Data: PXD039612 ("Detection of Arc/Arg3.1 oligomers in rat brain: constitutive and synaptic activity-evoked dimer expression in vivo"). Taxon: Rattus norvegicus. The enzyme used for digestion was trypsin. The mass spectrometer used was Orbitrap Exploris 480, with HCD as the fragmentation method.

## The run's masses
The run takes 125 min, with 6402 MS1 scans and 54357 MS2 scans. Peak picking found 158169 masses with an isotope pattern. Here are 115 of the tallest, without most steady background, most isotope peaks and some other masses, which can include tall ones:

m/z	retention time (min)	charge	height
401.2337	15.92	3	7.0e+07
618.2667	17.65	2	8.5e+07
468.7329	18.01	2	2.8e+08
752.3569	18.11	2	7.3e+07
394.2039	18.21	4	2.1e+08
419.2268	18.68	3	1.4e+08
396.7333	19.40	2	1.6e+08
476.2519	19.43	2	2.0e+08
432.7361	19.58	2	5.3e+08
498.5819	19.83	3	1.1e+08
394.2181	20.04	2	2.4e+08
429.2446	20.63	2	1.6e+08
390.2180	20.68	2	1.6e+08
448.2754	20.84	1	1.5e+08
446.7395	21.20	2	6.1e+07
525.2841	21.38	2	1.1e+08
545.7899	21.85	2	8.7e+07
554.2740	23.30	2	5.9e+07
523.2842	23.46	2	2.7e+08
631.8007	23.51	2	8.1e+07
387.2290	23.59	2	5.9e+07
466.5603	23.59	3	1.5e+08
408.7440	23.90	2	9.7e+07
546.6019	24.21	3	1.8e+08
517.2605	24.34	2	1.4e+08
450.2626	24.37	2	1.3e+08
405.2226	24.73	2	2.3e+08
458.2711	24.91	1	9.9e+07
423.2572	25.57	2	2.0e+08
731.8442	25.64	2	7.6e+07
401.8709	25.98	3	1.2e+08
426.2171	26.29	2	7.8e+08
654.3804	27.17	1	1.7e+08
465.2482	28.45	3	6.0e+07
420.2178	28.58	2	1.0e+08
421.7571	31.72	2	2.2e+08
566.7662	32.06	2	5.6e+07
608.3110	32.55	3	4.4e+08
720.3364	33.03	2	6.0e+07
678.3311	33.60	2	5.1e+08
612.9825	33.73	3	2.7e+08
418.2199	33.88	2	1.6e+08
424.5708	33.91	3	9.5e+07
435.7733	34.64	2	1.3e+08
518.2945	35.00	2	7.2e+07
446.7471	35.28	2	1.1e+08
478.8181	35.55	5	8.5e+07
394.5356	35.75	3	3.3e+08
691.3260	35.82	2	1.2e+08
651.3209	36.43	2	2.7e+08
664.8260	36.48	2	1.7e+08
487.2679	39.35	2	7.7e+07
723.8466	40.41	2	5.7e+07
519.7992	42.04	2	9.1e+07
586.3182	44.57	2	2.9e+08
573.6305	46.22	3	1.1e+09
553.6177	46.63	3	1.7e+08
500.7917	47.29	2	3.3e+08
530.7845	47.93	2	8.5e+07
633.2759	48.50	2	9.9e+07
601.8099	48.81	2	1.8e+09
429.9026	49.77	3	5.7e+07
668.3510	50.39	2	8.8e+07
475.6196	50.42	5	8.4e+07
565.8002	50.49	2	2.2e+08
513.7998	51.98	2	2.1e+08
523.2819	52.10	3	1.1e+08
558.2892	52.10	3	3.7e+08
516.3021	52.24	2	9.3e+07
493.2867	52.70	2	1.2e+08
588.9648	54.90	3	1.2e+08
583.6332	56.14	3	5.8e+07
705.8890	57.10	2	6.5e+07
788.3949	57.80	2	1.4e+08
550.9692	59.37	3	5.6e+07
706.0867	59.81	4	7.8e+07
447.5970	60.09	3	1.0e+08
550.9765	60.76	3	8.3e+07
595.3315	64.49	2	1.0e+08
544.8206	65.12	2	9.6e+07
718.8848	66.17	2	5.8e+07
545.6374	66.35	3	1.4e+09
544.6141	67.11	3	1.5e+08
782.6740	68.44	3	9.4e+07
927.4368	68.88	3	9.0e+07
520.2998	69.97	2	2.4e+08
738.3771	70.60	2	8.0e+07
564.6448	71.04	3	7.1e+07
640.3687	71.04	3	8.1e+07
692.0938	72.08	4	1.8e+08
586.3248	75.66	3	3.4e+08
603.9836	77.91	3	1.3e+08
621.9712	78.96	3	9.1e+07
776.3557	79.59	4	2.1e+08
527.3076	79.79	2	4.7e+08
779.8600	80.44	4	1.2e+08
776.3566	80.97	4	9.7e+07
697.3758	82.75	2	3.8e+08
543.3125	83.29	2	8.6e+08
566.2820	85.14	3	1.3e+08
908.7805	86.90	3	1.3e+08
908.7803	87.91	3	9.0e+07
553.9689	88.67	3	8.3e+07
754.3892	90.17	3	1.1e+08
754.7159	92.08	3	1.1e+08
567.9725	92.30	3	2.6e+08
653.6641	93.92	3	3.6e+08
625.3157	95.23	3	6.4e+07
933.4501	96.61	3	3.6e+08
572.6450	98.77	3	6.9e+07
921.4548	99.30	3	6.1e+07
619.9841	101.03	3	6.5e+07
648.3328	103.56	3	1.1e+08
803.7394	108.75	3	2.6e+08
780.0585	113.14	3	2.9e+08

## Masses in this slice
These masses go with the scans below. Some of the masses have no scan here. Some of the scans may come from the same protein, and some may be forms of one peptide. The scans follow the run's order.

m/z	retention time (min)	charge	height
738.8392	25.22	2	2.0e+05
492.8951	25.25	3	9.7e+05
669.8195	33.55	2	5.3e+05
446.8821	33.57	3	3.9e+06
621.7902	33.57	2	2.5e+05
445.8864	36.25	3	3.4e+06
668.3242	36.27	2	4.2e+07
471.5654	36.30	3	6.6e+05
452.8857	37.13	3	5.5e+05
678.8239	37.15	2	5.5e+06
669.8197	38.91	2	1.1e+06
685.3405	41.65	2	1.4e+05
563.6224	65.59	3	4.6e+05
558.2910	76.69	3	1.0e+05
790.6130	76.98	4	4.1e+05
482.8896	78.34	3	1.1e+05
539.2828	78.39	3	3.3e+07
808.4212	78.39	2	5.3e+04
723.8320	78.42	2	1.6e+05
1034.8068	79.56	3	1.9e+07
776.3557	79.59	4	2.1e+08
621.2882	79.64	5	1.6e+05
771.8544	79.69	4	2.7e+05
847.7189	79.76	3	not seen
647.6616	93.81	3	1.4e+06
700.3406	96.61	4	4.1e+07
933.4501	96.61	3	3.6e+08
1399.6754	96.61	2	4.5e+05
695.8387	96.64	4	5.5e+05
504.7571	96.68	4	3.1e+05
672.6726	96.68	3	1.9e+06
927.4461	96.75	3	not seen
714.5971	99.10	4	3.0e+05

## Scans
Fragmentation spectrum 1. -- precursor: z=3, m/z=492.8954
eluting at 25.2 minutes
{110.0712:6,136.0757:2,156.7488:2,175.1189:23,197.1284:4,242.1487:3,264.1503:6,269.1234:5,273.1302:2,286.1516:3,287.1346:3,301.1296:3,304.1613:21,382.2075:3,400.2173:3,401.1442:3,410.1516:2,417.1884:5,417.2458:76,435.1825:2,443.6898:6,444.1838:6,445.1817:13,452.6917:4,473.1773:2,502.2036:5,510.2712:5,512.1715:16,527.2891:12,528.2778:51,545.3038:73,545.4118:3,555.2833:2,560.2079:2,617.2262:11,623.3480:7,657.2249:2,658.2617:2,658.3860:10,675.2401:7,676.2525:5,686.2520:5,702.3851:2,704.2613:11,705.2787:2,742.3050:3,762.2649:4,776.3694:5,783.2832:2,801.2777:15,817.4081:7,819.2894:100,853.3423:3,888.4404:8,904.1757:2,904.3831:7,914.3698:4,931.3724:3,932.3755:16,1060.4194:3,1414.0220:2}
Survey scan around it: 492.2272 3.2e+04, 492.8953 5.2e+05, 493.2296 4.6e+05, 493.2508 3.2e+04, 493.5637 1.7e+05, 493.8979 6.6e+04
Annotated peaks:
immonium H: 110.0712
immonium Y: 136.0757
y1: 175.1189
int LQ: 242.1487
y4-H2O++: 264.1503
y2-H2O: 286.1516
y2-NH3: 287.1346
int YH: 301.1296
y2: 304.1613
y3-NH3: 400.2173
b8-H2O++: 401.1442
b8++: 410.1516
a4: 417.1884
y3: 417.2458
b4: 445.1817
int YHGD: 473.1773
b5: 502.2036
y4-H2O: 527.2891
y4-NH3: 528.2778
y4: 545.3038
b6: 617.2262
y5: 658.3860
b7-H2O: 686.2520
b7: 704.2613
b8-H2O: 801.2777
b8: 819.2894
a9: 904.3831
b9-H2O: 914.3698
b9: 932.3755
Ranked matches:
* GSYHGDSDLQLER	almost certain, 99%

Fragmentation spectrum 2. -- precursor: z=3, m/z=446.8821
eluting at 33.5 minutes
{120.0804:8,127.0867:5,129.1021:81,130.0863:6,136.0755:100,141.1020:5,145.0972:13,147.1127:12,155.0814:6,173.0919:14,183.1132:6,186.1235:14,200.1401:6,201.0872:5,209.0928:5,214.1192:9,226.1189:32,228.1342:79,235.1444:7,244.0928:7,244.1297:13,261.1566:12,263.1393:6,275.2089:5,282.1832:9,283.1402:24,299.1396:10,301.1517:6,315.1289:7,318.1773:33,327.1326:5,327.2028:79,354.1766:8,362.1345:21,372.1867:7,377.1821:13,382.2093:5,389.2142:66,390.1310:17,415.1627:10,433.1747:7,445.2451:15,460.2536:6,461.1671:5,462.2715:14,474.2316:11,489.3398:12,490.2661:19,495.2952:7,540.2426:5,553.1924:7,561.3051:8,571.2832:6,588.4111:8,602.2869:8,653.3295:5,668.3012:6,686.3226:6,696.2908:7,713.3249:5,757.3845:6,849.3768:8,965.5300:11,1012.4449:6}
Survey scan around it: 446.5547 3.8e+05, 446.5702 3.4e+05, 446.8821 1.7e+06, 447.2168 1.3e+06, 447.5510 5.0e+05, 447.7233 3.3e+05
Annotated peaks:
y1-H2O: 129.1021
y1-NH3: 130.0863
immonium Y: 136.0755
y1: 147.1127
int EA-CO: 173.0919
int NV-CO: 186.1235
a2: 200.1401
int EA: 201.0872
int NV: 214.1192
b2: 228.1342
int VY-CO: 235.1444
y2-NH3: 244.1297
y2: 261.1566
int VY: 263.1393
int YY-CO: 299.1396
y3-NH3: 301.1517
y3: 318.1773
int YY: 327.1326
b3: 327.2028
y4-NH3: 372.1867
int NVY: 377.1821
y4: 389.2142
int YN(-nh3)E: 390.1310
y5: 460.2536
int YN(-nh3)EA: 461.1671
a4: 462.2715
b4: 490.2661
int NVYY: 540.2426
int YYN(-nh3)E: 553.1924
y6-H2O: 571.2832
b5: 653.3295
y7-H2O: 668.3012
y8: 849.3768
y9: 1012.4449
Ranked matches:
* INVYYN(-nh3)EAAGNK	more likely than not, 75%

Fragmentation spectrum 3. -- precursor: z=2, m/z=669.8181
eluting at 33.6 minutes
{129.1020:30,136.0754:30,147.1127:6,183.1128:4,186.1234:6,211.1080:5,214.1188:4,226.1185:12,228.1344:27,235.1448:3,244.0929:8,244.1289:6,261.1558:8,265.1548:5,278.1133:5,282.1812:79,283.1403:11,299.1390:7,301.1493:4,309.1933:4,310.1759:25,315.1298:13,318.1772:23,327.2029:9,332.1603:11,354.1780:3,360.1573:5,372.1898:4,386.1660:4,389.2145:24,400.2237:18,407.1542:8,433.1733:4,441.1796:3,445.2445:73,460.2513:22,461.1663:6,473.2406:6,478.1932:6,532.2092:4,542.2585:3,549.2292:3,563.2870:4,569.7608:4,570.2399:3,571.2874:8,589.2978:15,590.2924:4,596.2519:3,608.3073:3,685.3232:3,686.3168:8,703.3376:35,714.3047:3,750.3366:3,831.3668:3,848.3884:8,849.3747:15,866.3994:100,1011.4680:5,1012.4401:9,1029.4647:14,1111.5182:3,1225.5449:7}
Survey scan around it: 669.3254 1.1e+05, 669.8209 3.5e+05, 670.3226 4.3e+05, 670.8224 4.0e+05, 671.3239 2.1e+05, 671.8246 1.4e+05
Annotated peaks: none made
Ranked matches: unidentified

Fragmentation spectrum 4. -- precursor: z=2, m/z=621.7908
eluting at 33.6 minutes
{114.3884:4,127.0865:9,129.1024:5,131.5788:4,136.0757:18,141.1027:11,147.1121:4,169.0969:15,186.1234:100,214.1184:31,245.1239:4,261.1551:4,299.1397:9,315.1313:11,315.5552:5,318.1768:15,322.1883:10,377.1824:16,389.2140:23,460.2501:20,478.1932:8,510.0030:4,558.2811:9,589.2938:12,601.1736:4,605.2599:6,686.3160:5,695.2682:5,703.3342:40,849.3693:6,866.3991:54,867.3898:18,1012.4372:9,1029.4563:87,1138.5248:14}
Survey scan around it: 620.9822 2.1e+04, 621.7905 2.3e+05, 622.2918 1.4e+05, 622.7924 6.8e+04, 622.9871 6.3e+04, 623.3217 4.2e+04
Annotated peaks:
y1-H2O: 129.1024
immonium Y: 136.0757
y1: 147.1121
a2: 186.1234
b2: 214.1184
y2: 261.1551
int NEA: 315.1313
y3: 318.1768
b3: 377.1824
y4: 389.2140
y5: 460.2501
int YNEA: 478.1932
y6: 589.2938
y7-NH3: 686.3160
y7: 703.3342
y8-NH3: 849.3693
y8: 866.3991
y9-NH3: 1012.4372
y9: 1029.4563
Ranked matches:
* NVYYNEAAGNK	almost certain, 99%

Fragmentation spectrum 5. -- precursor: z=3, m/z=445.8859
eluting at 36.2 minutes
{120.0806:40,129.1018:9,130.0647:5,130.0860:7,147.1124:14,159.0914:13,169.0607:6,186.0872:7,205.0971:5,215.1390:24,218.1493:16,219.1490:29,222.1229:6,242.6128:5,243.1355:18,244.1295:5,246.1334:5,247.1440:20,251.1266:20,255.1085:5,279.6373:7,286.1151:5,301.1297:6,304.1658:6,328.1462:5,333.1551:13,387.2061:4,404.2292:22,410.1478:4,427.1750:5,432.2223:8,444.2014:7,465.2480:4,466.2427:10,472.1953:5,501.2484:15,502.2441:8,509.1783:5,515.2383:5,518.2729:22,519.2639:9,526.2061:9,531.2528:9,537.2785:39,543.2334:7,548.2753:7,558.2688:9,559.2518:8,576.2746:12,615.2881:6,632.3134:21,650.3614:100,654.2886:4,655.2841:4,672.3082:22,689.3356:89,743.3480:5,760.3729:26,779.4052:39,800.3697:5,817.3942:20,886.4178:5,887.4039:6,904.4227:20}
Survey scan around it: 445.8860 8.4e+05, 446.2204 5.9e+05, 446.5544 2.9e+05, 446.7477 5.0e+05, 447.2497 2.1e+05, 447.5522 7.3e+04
Annotated peaks:
immonium F: 120.0806
y1-H2O: 129.1018
y1-NH3: 130.0860
y1: 147.1124
immonium W: 159.0914
int GQ: 186.0872
int FG: 205.0971
y2: 218.1493
a2: 219.1490
b2: 247.1440
y4-NH3++: 251.1266
int GNN: 286.1151
int NW: 301.1297
b3: 304.1658
int FGQ: 333.1551
y3-NH3: 387.2061
y3: 404.2292
b4: 432.2223
y9-NH3++: 444.2014
int GNNW: 472.1953
b5-H2O: 501.2484
y4: 518.2729
b6-H2O: 558.2688
b6-NH3: 559.2518
b6: 576.2746
y5-NH3: 615.2881
y5: 632.3134
y6-NH3: 672.3082
y6: 689.3356
y7-NH3: 743.3480
y7: 760.3729
b9-H2O: 800.3697
y8: 817.3942
y9-H2O: 886.4178
y9-NH3: 887.4039
y9: 904.4227
Ranked matches:
* VFGQSGAGNNWAK	almost certain, 99%

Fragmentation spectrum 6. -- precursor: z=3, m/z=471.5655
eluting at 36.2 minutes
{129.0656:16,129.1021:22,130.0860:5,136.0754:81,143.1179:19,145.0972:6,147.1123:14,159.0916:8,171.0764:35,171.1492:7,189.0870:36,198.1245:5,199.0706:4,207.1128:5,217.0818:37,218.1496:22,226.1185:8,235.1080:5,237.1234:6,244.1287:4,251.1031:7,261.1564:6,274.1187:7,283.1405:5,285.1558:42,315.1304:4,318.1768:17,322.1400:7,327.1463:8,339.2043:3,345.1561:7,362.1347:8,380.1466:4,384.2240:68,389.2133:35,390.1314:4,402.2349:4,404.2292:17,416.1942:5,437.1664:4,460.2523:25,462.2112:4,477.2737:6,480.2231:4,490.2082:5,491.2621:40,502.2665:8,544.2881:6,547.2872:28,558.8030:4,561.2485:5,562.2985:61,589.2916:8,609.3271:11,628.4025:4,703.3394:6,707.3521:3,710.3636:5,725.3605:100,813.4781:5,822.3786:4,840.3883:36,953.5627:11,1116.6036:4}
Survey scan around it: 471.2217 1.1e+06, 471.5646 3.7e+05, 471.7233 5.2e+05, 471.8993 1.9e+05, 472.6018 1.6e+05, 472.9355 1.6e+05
Against scan 4, this peptide measures about 170.11 Da heavier. The peaks in common include scan 4's y1, y2, y3, y4, y5, y6 and y7. Shifted by that mass: that scan's b2 to 384.2240 (b3 here), b3 to 547.2872 (b4 here).
Annotated peaks:
y1-H2O: 129.1021
y1-NH3: 130.0860
immonium Y: 136.0754
a1: 143.1179
y1: 147.1123
y2-NH3: 244.1287
y2: 261.1564
b2: 285.1558
int NEA: 315.1304
y3: 318.1768
b3: 384.2240
y4: 389.2133
y5: 460.2523
b4: 547.2872
y6: 589.2916
y7: 703.3394
Ranked matches:
* (cam)-INVYYNEAAGNK	more likely than not, 75%

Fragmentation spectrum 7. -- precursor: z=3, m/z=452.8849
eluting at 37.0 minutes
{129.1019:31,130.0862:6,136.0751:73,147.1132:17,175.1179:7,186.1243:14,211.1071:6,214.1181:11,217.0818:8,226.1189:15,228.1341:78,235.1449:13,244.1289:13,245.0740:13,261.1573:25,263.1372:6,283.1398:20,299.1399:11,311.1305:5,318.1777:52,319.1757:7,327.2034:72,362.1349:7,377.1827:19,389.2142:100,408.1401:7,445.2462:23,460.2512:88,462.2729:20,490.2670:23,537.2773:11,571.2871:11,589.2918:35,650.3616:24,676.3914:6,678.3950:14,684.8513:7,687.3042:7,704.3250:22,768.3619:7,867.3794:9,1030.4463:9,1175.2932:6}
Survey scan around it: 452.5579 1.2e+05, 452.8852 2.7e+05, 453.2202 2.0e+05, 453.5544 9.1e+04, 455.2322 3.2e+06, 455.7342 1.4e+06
Against scan 4, the neutral mass is about 114.07 Da heavier. Recurring here: that scan's y1, y2, y3, y4, y5 and y6.
Annotated peaks:
y1-H2O: 129.1019
y1-NH3: 130.0862
immonium Y: 136.0751
y1: 147.1132
int NV-CO: 186.1243
b2-NH3: 211.1071
int NV: 214.1181
b2: 228.1341
int VY-CO: 235.1449
y2-NH3: 244.1289
y2: 261.1573
int VY: 263.1372
y3: 318.1777
b3: 327.2034
int NVY: 377.1827
y4: 389.2142
int YN(deam)E: 408.1401
y5: 460.2512
a4: 462.2729
b4: 490.2670
y6-H2O: 571.2871
y6: 589.2918
y7-NH3: 687.3042
y7: 704.3250
b6: 768.3619
y8: 867.3794
y9: 1030.4463
Ranked matches:
* INVYYN(deam)EAAGNK	almost certain, 99%

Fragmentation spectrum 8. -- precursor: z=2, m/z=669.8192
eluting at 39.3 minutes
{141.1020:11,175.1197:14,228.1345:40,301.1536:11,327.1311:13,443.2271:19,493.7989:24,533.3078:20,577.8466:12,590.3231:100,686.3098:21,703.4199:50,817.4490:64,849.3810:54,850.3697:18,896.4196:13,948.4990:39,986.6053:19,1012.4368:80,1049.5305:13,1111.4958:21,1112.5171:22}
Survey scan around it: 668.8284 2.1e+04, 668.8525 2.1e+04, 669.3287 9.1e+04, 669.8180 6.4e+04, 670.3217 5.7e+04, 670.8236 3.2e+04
Relative to scan 7, this peptide measures about 18.01 Da lighter. Shared peaks include scan 7's b2. Shifted by that mass: that scan's y7 to 686.3098, y8 to 849.3810, y9 to 1012.4368.
Annotated peaks:
b2: 228.1345
y3: 301.1536
y5: 443.2271
y7: 686.3098
y8: 849.3810
b7: 896.4196
y9: 1012.4368
y10: 1111.4958
Ranked matches:
* INVYYNEAAGN(-nh3)K	more likely than not, 70%

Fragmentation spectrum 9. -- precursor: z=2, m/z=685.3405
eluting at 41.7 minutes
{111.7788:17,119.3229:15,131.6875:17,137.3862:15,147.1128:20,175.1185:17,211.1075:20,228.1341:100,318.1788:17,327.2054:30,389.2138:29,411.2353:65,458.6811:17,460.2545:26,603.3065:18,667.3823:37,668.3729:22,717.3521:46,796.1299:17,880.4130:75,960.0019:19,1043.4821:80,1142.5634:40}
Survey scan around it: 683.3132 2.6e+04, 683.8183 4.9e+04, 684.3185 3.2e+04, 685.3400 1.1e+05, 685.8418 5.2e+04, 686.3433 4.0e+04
Compared with scan 7, this peptide measures about 13.03 Da heavier. Shared peaks include that scan's b2, b3, y1, y3, y4 and y5. Moved by the same mass: that scan's y7 to 717.3521, y8 to 880.4130, y9 to 1043.4821.
Annotated peaks:
y1: 147.1128
b2-NH3: 211.1075
b2: 228.1341
y3: 318.1788
b3: 327.2054
y4: 389.2138
y5: 460.2545
y6: 603.3065
y7: 717.3521
y8: 880.4130
y9: 1043.4821
y10: 1142.5634
Ranked matches:
* INVYYNE(me)AAGNK	highly likely, 90%

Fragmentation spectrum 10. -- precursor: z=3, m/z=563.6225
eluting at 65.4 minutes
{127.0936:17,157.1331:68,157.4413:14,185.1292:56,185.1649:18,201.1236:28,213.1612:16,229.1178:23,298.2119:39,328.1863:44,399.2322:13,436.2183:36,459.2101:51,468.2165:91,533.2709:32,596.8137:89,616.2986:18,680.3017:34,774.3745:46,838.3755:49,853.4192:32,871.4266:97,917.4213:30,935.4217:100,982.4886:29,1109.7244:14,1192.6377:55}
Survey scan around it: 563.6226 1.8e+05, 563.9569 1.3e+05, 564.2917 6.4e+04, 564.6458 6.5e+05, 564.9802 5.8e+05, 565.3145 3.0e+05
Annotated peaks:
a2: 157.1331
b2: 185.1292
int LV-CO: 185.1649
int DL-CO: 201.1236
int LV: 213.1612
int DL: 229.1178
b3: 298.2119
int LVD: 328.1863
y8-CH4SO++: 436.2183
y8-H2O++: 459.2101
y8++: 468.2165
y4: 533.2709
y5: 680.3017
y7-CH4SO: 774.3745
y7: 838.3755
y8-CH4SO: 871.4266
y8-H2O: 917.4213
y8: 935.4217
Ranked matches:
* AILVDLEPGTM(ox)D(cam)SVR	less likely, 35%

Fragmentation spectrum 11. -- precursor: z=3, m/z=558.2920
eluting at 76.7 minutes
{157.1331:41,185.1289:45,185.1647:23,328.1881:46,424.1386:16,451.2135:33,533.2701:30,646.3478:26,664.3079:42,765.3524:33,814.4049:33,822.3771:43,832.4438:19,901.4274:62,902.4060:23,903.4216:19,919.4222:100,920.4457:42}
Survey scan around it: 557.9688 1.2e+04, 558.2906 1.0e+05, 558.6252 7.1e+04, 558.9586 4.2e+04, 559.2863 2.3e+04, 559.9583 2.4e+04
Annotated peaks:
a2: 157.1331
b2: 185.1289
int LVD: 328.1881
y8-H2O++: 451.2135
y4: 533.2701
y5: 664.3079
y6: 765.3524
y7: 822.3771
y8-H2O: 901.4274
y8-NH3: 902.4060
y8: 919.4222
Ranked matches:
* AILVDLEPGTMD(cam)SVR	less likely, 35%

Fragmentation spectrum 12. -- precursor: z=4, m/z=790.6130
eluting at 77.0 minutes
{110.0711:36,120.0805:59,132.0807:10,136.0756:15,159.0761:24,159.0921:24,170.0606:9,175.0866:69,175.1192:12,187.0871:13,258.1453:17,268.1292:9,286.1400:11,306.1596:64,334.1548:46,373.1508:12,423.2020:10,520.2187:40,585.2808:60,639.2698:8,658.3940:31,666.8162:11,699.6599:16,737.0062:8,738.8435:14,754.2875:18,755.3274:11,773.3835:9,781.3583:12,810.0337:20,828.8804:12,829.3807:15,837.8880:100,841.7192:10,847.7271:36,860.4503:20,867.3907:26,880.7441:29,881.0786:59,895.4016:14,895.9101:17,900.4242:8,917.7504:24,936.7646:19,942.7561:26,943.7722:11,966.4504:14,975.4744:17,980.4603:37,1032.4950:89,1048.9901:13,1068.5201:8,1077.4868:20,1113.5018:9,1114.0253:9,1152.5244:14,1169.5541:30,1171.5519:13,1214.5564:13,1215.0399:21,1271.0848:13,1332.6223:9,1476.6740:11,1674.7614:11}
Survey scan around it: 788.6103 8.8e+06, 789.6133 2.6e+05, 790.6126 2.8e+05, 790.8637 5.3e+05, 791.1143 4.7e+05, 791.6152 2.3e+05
Annotated peaks:
immonium H: 110.0711
immonium F: 120.0805
immonium Y: 136.0756
int TG: 159.0761
immonium W: 159.0921
y1: 175.1192
int E(cam)V-CO: 258.1453
int E(cam)V-H2O: 268.1292
int E(cam)V: 286.1400
a2: 306.1596
b2: 334.1548
int WE(cam): 373.1508
int HGID: 423.2020
b3: 520.2187
y10++: 585.2808
y5: 658.3940
y11++: 666.8162
y19+++: 699.6599
y13++: 738.8435
y22+++: 810.0337
y15-H2O++: 828.8804
y15-NH3++: 829.3807
y15++: 837.8880
y23+++: 847.7271
y7: 860.4503
y24+++: 880.7441
y24+++ 13C: 881.0786
y16++: 895.4016
y16++ 13C: 895.9101
y25+++: 942.7561
y8: 975.4744
y18++: 980.4603
y9: 1032.4950
y19++: 1048.9901
y20++: 1113.5018
y10-NH3: 1152.5244
y10: 1169.5541
y22++: 1214.5564
y23++: 1271.0848
y11: 1332.6223
y13: 1476.6740
y15: 1674.7614
Ranked matches:
* FWE(cam)VISDEHGIDPTGSYHGDSDLQLER	highly likely, 85%

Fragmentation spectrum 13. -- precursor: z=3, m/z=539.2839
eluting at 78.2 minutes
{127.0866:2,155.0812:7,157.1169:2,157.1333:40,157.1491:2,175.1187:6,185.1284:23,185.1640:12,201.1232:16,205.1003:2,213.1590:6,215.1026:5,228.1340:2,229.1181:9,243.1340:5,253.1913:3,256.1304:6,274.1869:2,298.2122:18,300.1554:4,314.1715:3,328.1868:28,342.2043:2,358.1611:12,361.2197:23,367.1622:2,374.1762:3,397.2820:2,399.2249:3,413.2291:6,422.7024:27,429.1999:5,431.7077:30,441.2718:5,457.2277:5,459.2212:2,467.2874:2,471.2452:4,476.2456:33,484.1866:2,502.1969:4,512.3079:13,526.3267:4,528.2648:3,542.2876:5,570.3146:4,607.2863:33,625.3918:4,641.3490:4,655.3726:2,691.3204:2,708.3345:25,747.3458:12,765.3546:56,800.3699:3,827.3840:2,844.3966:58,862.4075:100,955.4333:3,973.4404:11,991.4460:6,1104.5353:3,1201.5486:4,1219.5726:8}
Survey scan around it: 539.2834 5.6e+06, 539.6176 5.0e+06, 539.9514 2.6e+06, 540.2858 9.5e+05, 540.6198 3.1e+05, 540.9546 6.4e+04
Annotated peaks:
int PG-CO: 127.0866
int PG: 155.0812
a2: 157.1333
y1: 175.1187
b2: 185.1284
int LV-CO: 185.1640
int DL-CO: 201.1232
int LV: 213.1590
int VD: 215.1026
int DL: 229.1181
int LE: 243.1340
int PGT: 256.1304
y2: 274.1869
b3: 298.2122
int LVD: 328.1868
int DLE: 358.1611
y3: 361.2197
y7-H2O++: 374.1762
b4: 397.2820
y8-H2O++: 422.7024
y8++: 431.7077
int ILVD: 441.2718
int VDLE: 457.2277
y4-NH3: 459.2212
y4: 476.2456
int PGTMD: 502.1969
b5: 512.3079
y5: 607.2863
b6: 625.3918
y6: 708.3345
y7-H2O: 747.3458
y7: 765.3546
y8-H2O: 844.3966
y8: 862.4075
y9-H2O: 973.4404
y9: 991.4460
y10: 1104.5353
y11-H2O: 1201.5486
y11: 1219.5726
Ranked matches:
* AILVDLEPGTMDSVR	almost certain, 99%

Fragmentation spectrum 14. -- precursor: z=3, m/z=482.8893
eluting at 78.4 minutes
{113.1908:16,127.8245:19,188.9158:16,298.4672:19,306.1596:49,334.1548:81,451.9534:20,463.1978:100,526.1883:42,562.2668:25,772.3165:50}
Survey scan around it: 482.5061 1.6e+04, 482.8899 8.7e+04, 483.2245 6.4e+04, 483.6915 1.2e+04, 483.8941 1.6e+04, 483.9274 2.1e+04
Annotated peaks:
a2: 306.1596
b2: 334.1548
b3: 463.1978
b4: 562.2668
y7: 772.3165
Ranked matches:
* FWEVISDEHGID	highly likely, 90%

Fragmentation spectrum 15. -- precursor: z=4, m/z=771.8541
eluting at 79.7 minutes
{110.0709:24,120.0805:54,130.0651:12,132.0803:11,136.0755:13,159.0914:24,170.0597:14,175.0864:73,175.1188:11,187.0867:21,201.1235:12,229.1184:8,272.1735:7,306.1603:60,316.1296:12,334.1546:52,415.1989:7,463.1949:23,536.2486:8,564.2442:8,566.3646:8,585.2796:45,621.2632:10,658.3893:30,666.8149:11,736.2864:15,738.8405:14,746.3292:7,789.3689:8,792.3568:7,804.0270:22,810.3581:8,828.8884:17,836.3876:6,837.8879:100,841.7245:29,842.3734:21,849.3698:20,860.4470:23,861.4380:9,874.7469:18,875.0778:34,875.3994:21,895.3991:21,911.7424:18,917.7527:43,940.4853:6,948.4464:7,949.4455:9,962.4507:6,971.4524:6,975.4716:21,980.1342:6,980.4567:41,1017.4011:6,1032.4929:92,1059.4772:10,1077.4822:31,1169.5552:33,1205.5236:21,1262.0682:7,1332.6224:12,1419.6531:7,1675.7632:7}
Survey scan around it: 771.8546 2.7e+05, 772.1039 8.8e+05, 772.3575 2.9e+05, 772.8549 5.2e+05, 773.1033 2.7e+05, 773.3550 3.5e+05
Annotated peaks:
immonium H: 110.0709
immonium F: 120.0805
immonium Y: 136.0755
immonium W: 159.0914
y1: 175.1188
int EV-CO: 201.1235
int EV: 229.1184
a2: 306.1603
int WE: 316.1296
b2: 334.1546
int WEV: 415.1989
b3: 463.1949
y10++: 585.2796
y5: 658.3893
y11++: 666.8149
y13++: 738.8405
y14++: 789.3689
y22+++: 804.0270
y15-H2O++: 828.8884
y15++: 837.8879
y23+++: 841.7245
y7: 860.4470
y24+++: 874.7469
y24+++ 13C: 875.0778
y16++: 895.3991
y25+++: 917.7527
y18-H2O++: 971.4524
y8: 975.4716
y18++: 980.4567
y9: 1032.4929
y10: 1169.5552
y22++: 1205.5236
y23++: 1262.0682
y11: 1332.6224
y12: 1419.6531
Ranked matches:
* FWEVIS(-h2o)DEHGIDPTGSYHGDSDLQLER	less likely, 35%
* FWEVISD(-h2o)EHGIDPTGSYHGDSDLQLER	less likely, 30%
* FWEVISDE(-h2o)HGIDPTGSYHGDSDLQLER	less likely, 20%

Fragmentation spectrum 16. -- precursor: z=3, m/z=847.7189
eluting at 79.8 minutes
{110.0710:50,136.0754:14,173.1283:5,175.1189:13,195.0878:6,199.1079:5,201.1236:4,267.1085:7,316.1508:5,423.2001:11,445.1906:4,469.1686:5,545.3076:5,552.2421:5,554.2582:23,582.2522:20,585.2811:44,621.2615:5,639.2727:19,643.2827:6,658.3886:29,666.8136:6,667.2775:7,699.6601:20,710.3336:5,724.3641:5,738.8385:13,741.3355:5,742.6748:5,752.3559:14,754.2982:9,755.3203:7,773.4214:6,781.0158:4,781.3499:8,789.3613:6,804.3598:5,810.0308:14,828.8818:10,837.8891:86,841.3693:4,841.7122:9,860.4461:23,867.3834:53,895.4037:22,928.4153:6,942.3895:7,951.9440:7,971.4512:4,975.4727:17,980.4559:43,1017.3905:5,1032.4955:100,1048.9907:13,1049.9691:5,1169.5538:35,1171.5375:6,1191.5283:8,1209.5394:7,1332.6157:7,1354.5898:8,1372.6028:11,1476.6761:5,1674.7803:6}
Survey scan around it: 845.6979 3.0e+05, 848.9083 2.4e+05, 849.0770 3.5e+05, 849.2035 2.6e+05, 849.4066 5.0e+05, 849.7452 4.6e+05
Against scan 12, this peptide measures about 618.29 Da lighter. Recurring here: scan 12's y13, y13++, y15, y15++, y16++, y18++, y19++ and y22+++.
Annotated peaks:
immonium H: 110.0710
immonium Y: 136.0754
a2: 173.1283
y1: 175.1189
int HG: 195.0878
int PT: 199.1079
b2: 201.1236
int EH: 267.1085
b3: 316.1508
int HGID: 423.2001
b4: 445.1906
int SDEH: 469.1686
y4: 545.3076
a5: 554.2582
b5: 582.2522
y10++: 585.2811
b6-H2O: 621.2615
b6: 639.2727
int PTGSYH: 643.2827
y5: 658.3886
y11++: 666.8136
y12++: 710.3336
a7: 724.3641
y13++: 738.8385
y20+++: 742.6748
b7: 752.3559
y6: 773.4214
y21+++: 781.0158
y21+++ 13C: 781.3499
y14++: 789.3613
y22+++: 810.0308
y15-H2O++: 828.8818
y15++: 837.8891
p-H2O+++: 841.7122
y7: 860.4461
b8: 867.3834
y16++: 895.4037
b18++: 942.3895
y17++: 951.9440
y18-H2O++: 971.4512
y8: 975.4727
y18++: 980.4559
y9: 1032.4955
y19++: 1048.9907
y10: 1169.5538
b12-H2O: 1191.5283
b12: 1209.5394
y11: 1332.6157
b13-H2O: 1354.5898
b13: 1372.6028
y13: 1476.6761
y15: 1674.7803
Ranked matches:
* ISDEHGIDPTGSYHGDSDLQLER	almost certain, 99%

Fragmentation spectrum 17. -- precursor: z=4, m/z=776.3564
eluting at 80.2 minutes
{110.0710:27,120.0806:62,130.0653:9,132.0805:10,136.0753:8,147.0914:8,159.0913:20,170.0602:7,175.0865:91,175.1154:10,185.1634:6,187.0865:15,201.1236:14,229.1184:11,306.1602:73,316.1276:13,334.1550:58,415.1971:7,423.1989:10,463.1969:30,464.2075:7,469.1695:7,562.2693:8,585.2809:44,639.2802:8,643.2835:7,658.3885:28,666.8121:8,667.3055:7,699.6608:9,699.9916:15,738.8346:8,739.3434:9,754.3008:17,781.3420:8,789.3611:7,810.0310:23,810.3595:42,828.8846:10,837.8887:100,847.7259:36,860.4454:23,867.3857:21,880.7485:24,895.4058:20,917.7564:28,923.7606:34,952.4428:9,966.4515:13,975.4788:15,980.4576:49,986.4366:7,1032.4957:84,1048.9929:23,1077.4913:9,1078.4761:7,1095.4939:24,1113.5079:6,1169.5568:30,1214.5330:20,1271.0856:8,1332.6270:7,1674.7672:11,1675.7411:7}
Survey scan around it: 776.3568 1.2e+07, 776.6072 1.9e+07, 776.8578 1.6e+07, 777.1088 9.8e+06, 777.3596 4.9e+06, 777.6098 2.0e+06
Compared with scan 12, this peptide measures about 57.03 Da lighter. Recurring here: scan 12's y19++, y19+++, y20++, y22++, y22+++, y23++, y23+++ and y24+++. Moved by the same mass, divided by the ion's charge: that scan's b3 to 463.1969, y25+++ to 923.7606.
Annotated peaks:
immonium H: 110.0710
immonium F: 120.0806
immonium Y: 136.0753
immonium W: 159.0913
int IS: 201.1236
int EV: 229.1184
a2: 306.1602
int WE: 316.1276
b2: 334.1550
int WEV: 415.1971
int HGID: 423.1989
b3: 463.1969
int SDEH: 469.1695
b4: 562.2693
y10++: 585.2809
int PTGSYH: 643.2835
y5: 658.3885
y11++: 666.8121
y19+++: 699.6608
y19+++ 13C: 699.9916
y13++: 738.8346
y14++: 789.3611
y22+++: 810.0310
y22+++ 13C: 810.3595
y15-H2O++: 828.8846
y15++: 837.8887
y23+++: 847.7259
y7: 860.4454
y24+++: 880.7485
y16++: 895.4058
y25+++: 923.7606
y8: 975.4788
y18++: 980.4576
y9: 1032.4957
y19++: 1048.9929
y20++: 1113.5079
y10: 1169.5568
y22++: 1214.5330
y23++: 1271.0856
y11: 1332.6270
y15: 1674.7672
Ranked matches:
* FWEVISDEHGIDPTGSYHGDSDLQLER	almost certain, 99%

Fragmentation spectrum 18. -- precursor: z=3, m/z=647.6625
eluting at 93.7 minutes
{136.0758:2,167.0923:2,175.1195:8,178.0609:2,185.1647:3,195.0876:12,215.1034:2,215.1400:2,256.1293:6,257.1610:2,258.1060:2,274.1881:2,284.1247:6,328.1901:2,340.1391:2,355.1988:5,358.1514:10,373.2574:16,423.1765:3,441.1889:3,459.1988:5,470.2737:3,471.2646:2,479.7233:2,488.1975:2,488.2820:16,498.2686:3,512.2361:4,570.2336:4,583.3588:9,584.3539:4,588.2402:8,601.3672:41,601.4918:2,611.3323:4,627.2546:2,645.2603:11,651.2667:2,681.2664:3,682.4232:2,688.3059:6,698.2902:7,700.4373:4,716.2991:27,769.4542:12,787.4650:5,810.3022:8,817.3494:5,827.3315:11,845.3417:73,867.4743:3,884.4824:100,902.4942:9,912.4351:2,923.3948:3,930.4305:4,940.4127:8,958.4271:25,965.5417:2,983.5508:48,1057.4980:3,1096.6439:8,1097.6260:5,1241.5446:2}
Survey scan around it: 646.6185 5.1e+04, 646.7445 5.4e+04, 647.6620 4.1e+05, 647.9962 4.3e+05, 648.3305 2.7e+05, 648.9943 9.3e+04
Annotated peaks:
immonium Y: 136.0758
a2: 167.0923
y1: 175.1195
b2: 195.0876
int DV: 215.1034
y2-NH3: 257.1610
y2: 274.1881
int VD(-h2o)S: 284.1247
b3-H2O: 340.1391
b3: 358.1514
y3: 373.2574
b8++: 423.1765
b4-H2O: 441.1889
b4: 459.1988
y4-H2O: 470.2737
b9++: 479.7233
y4: 488.2820
b5-H2O: 570.2336
y5-H2O: 583.3588
b5: 588.2402
y5: 601.3672
b6-H2O: 627.2546
b6: 645.2603
y6-H2O: 682.4232
a7: 688.3059
b7-H2O: 698.2902
y6: 700.4373
b7: 716.2991
y7-H2O: 769.4542
y7: 787.4650
a8: 817.3494
b8-H2O: 827.3315
b8: 845.3417
y8: 884.4824
a9: 930.4305
b9-H2O: 940.4127
b9: 958.4271
y9-H2O: 965.5417
y9: 983.5508
b10: 1057.4980
y10: 1096.6439
b12: 1241.5446
Ranked matches:
* GHYTEGAELVD(-h2o)SVLDVVR	about even, 60%
* GHYTEGAELVDS(-h2o)VLDVVR	less likely, 30%

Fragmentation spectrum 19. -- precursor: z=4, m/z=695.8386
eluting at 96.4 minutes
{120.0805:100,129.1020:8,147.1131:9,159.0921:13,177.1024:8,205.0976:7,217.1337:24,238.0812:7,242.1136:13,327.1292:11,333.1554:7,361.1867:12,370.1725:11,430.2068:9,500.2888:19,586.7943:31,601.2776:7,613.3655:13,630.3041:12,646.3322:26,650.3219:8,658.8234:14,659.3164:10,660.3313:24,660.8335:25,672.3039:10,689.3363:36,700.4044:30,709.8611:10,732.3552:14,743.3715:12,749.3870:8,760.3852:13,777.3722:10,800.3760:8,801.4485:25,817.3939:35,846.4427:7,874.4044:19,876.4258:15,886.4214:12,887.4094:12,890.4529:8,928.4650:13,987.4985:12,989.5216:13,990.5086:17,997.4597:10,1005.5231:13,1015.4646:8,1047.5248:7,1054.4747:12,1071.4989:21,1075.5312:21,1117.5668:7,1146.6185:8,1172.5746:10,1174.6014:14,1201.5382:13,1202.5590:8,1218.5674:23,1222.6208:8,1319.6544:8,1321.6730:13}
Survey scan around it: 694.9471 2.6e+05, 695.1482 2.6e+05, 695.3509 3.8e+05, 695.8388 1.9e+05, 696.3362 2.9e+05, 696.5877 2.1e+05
Annotated peaks:
immonium F: 120.0805
y1-H2O: 129.1020
y1: 147.1131
immonium W: 159.0921
int FG-CO: 177.1024
int FG: 205.0976
b3: 242.1136
int PDN: 327.1292
int FGQ: 333.1554
int NFV: 361.1867
int PFGQ: 430.2068
y12-NH3++: 601.2776
b12++: 658.8234
y13++: 659.3164
y6-NH3: 672.3039
y6: 689.3363
b13++: 732.3552
y8-NH3: 800.3760
y8: 817.3939
y9: 886.4214
y17-NH3++: 887.4094
b9: 990.5086
y10-NH3: 997.4597
y11-NH3: 1054.4747
y11: 1071.4989
y12-NH3: 1201.5382
y12: 1218.5674
Ranked matches:
* SGPFGQIFRPDNFVFGQS(-h2o)GAGNNWAK	about even, 40%

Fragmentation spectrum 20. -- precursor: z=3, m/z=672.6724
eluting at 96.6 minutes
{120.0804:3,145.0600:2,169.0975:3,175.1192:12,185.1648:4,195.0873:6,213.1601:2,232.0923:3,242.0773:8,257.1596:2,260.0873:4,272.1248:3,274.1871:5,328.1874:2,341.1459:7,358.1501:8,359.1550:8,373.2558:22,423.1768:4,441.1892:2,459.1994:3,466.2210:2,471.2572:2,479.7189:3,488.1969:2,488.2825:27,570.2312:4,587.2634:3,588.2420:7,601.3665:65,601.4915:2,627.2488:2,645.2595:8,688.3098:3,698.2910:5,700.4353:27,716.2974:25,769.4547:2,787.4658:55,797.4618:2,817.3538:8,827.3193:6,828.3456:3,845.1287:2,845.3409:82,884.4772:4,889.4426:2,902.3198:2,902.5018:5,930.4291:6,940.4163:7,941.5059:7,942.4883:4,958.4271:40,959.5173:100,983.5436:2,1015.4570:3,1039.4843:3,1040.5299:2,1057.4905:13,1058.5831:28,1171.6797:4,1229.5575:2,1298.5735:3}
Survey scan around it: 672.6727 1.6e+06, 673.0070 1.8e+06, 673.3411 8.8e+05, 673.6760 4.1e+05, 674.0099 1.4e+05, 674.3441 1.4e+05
Annotated peaks:
y1: 175.1192
int LV-CO: 185.1648
b2: 195.0873
int LV: 213.1601
int D(cam)S-CO: 232.0923
int D(cam)S-H2O: 242.0773
y2-NH3: 257.1596
int D(cam)S: 260.0873
int VD(cam): 272.1248
y2: 274.1871
int VLD: 328.1874
int VD(cam)S-H2O: 341.1459
b3: 358.1501
int VD(cam)S: 359.1550
y3: 373.2558
b8++: 423.1768
b4-H2O: 441.1892
b4: 459.1994
y4-NH3: 471.2572
b9++: 479.7189
y4: 488.2825
b5-H2O: 570.2312
b5: 588.2420
y5: 601.3665
b6-H2O: 627.2488
b6: 645.2595
a7: 688.3098
b7-H2O: 698.2910
y6: 700.4353
b7: 716.2974
y7-H2O: 769.4547
y7: 787.4658
b8: 845.3409
a9: 930.4291
b9-H2O: 940.4163
y8-H2O: 941.5059
y8-NH3: 942.4883
b9: 958.4271
y8: 959.5173
b10-H2O: 1039.4843
b10: 1057.4905
y9: 1058.5831
y10: 1171.6797
b12-H2O: 1298.5735
Ranked matches:
* GHYTEGAELVD(cam)SVLDVVR	highly likely, 90%

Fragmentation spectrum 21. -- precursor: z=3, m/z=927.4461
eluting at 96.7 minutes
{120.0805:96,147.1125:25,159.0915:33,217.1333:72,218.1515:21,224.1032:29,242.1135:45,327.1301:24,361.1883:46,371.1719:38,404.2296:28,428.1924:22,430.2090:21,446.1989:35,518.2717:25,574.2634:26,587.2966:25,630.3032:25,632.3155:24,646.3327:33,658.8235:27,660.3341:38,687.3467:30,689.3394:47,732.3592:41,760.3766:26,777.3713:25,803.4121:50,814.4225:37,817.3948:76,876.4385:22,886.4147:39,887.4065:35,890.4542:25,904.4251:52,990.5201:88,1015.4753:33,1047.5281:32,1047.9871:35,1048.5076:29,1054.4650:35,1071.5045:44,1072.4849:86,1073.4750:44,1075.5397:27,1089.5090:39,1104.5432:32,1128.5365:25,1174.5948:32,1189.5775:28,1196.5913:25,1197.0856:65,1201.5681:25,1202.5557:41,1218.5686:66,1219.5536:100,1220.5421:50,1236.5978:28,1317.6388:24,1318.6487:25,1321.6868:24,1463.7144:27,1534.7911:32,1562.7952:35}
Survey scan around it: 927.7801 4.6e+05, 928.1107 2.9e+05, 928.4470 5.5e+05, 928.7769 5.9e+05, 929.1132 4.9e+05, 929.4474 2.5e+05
Annotated peaks: none made
Ranked matches: not identified

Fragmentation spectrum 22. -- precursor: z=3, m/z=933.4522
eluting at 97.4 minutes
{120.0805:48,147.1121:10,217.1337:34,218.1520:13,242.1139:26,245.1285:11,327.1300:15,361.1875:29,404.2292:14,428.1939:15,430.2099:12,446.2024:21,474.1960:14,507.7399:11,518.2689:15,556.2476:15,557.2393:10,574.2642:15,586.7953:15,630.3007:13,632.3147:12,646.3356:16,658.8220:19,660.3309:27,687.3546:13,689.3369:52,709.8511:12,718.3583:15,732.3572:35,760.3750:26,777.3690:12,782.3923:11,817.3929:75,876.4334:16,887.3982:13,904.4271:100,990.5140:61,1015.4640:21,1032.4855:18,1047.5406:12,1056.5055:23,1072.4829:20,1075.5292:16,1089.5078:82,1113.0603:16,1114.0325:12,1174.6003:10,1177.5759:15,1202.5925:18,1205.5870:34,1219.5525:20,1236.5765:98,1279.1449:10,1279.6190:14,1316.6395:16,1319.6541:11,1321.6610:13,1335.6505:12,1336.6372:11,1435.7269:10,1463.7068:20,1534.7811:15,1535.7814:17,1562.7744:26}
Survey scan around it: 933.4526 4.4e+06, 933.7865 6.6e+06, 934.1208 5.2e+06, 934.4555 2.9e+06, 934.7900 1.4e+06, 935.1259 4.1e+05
Against scan 5, this peptide measures about 1462.70 Da heavier. Shared peaks include that scan's y2, y3, y4, y5, y6, y7, y8 and y9.
Annotated peaks:
immonium F: 120.0805
y1: 147.1121
int PF-CO: 217.1337
y2: 218.1520
b3: 242.1139
int PF: 245.1285
int PDN: 327.1300
int NFV: 361.1875
y3: 404.2292
b5-H2O: 428.1939
int PFGQ: 430.2099
b5: 446.2024
int PDNF: 474.1960
y10-H2O++: 507.7399
y4: 518.2689
b6-H2O: 556.2476
b6-NH3: 557.2393
b6: 574.2642
y5: 632.3147
b12++: 658.8220
y6: 689.3369
b13++: 732.3572
y7: 760.3750
y8: 817.3929
y9-NH3: 887.3982
y9: 904.4271
b9: 990.5140
y10-NH3: 1015.4640
y10: 1032.4855
y19++: 1056.5055
y11-NH3: 1072.4829
y11: 1089.5078
a11: 1174.6003
b11: 1202.5925
y22++: 1205.5870
y12-NH3: 1219.5525
y12: 1236.5765
b12: 1316.6395
y13: 1335.6505
b13: 1463.7068
a14: 1534.7811
a14 13C: 1535.7814
b14: 1562.7744
Ranked matches:
* SGPFGQIFRPDNFVFGQSGAGNNWAK	almost certain, 99%

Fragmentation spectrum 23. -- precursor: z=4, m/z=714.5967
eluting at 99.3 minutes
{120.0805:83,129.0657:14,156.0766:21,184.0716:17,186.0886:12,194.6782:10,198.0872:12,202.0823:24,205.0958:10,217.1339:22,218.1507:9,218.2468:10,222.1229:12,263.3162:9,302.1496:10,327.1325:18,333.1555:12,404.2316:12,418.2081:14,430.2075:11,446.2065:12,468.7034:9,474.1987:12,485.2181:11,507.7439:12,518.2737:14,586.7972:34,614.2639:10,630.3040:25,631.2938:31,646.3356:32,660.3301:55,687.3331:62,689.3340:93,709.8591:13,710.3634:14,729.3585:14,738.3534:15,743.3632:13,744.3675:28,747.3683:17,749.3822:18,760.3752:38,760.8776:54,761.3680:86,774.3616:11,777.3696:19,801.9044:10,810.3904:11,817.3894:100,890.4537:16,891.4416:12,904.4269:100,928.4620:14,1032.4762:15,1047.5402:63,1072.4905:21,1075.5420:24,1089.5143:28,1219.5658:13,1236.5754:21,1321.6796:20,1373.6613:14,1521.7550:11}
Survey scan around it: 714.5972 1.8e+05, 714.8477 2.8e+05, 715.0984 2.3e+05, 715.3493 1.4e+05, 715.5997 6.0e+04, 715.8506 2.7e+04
Against scan 22, this peptide measures about 57.02 Da heavier. Recurring here: that scan's y4, y6, y7, y8, y9, y10, y11 and y12. Moved by the same mass, divided by the ion's charge: that scan's b6 to 631.2938, b9 to 1047.5402, b12 to 1373.6613, b12++ to 687.3331, b13++ to 760.8776.
Annotated peaks:
immonium F: 120.0805
int GA: 129.0657
b2-H2O: 184.0716
int GQ: 186.0886
b2: 202.0823
int FG: 205.0958
y2: 218.1507
int GPF: 302.1496
int PDN: 327.1325
int FGQ: 333.1555
y3: 404.2316
a4: 418.2081
int PFGQ: 430.2075
b4: 446.2065
int PDNF: 474.1987
b5-H2O: 485.2181
y10-H2O++: 507.7439
y4: 518.2737
b6-NH3: 614.2639
b11++: 630.3040
b6: 631.2938
b12++: 687.3331
y6: 689.3340
b7: 744.3675
y7: 760.3752
b13++: 760.8776
b14-NH3++: 801.9044
b14++: 810.3904
y8: 817.3894
b8: 891.4416
y9: 904.4269
y10: 1032.4762
b9: 1047.5402
y11-NH3: 1072.4905
y11: 1089.5143
y12-NH3: 1219.5658
y12: 1236.5754
b12: 1373.6613
Ranked matches:
* (cam)-SGPFGQIFRPDNFVFGQSGAGNNWAK	more likely than not, 65%

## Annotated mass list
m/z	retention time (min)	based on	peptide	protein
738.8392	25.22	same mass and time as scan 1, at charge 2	GSYHGDSDLQLER	Tubb2a (or a close relative)
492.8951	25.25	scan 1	GSYHGDSDLQLER	Tubb2a (or a close relative)
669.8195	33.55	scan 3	unknown	-
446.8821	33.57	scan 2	INVYYN(-nh3)EAAGNK (uncertain)	Tubb2a, if the peptide is right
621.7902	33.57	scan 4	NVYYNEAAGNK	Tubb2a
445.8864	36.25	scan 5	VFGQSGAGNNWAK	Tubb2a (or a close relative)
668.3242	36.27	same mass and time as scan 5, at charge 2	VFGQSGAGNNWAK	Tubb2a (or a close relative)
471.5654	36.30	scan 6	(cam)-INVYYNEAAGNK (uncertain)	Tubb2a, if the peptide is right
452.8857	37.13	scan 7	INVYYN(deam)EAAGNK	Tubb2a
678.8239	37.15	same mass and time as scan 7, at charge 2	INVYYN(deam)EAAGNK	Tubb2a
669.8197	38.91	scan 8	INVYYNEAAGN(-nh3)K (uncertain)	Tubb2a, if the peptide is right
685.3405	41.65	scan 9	INVYYNE(me)AAGNK	Tubb2a
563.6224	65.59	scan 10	AILVDLEPGTM(ox)D(cam)SVR (only a guess)	Tubb2a (or a close relative), if the peptide is right
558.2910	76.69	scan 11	AILVDLEPGTMD(cam)SVR (only a guess)	Tubb2a (or a close relative), if the peptide is right
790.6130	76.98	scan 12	FWE(cam)VISDEHGIDPTGSYHGDSDLQLER	Tubb2a (or a close relative)
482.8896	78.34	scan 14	FWEVISDEHGID	Tubb2a (or a close relative)
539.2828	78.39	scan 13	AILVDLEPGTMDSVR	Tubb2a (or a close relative)
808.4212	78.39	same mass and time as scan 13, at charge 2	AILVDLEPGTMDSVR	Tubb2a (or a close relative)
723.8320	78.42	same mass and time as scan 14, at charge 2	FWEVISDEHGID	Tubb2a (or a close relative)
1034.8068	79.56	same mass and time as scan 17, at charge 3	FWEVISDEHGIDPTGSYHGDSDLQLER	Tubb2a (or a close relative)
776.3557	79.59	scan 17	FWEVISDEHGIDPTGSYHGDSDLQLER	Tubb2a (or a close relative)
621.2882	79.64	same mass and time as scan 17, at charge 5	FWEVISDEHGIDPTGSYHGDSDLQLER	Tubb2a (or a close relative)
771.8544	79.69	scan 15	FWEVIS(-h2o)DEHGIDPTGSYHGDSDLQLER (site uncertain)	Tubb2a (or a close relative)
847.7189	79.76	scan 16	ISDEHGIDPTGSYHGDSDLQLER	Tubb2a (or a close relative)
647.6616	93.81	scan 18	GHYTEGAELVD(-h2o)SVLDVVR (site uncertain)	Tubb2a (or a close relative)
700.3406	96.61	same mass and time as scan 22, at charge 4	SGPFGQIFRPDNFVFGQSGAGNNWAK	Tubb2a (or a close relative)
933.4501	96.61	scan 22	SGPFGQIFRPDNFVFGQSGAGNNWAK	Tubb2a (or a close relative)
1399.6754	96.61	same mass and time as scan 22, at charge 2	SGPFGQIFRPDNFVFGQSGAGNNWAK	Tubb2a (or a close relative)
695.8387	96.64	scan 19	SGPFGQIFRPDNFVFGQS(-h2o)GAGNNWAK (only a guess)	Tubb2a (or a close relative), if the peptide is right
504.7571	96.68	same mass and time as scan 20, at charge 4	GHYTEGAELVD(cam)SVLDVVR	Tubb2a (or a close relative)
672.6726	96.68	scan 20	GHYTEGAELVD(cam)SVLDVVR	Tubb2a (or a close relative)
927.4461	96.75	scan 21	unknown	-
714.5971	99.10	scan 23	(cam)-SGPFGQIFRPDNFVFGQSGAGNNWAK (uncertain)	Tubb2a (or a close relative), if the peptide is right

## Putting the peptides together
- Scans 1, 4, 5, 7, 9, 12, 13, 14, 15, 16, 17, 18, 20 and 22: 10 peptides of Tubulin beta-2A chain (Tubb2a, P85108). These scans cover residues 20-58 and 63-121 of its 445 residues. 8 of the peptides could also come from a close relative. Scans 2, 6, 8, 10, 11, 19 and 23 may belong here too.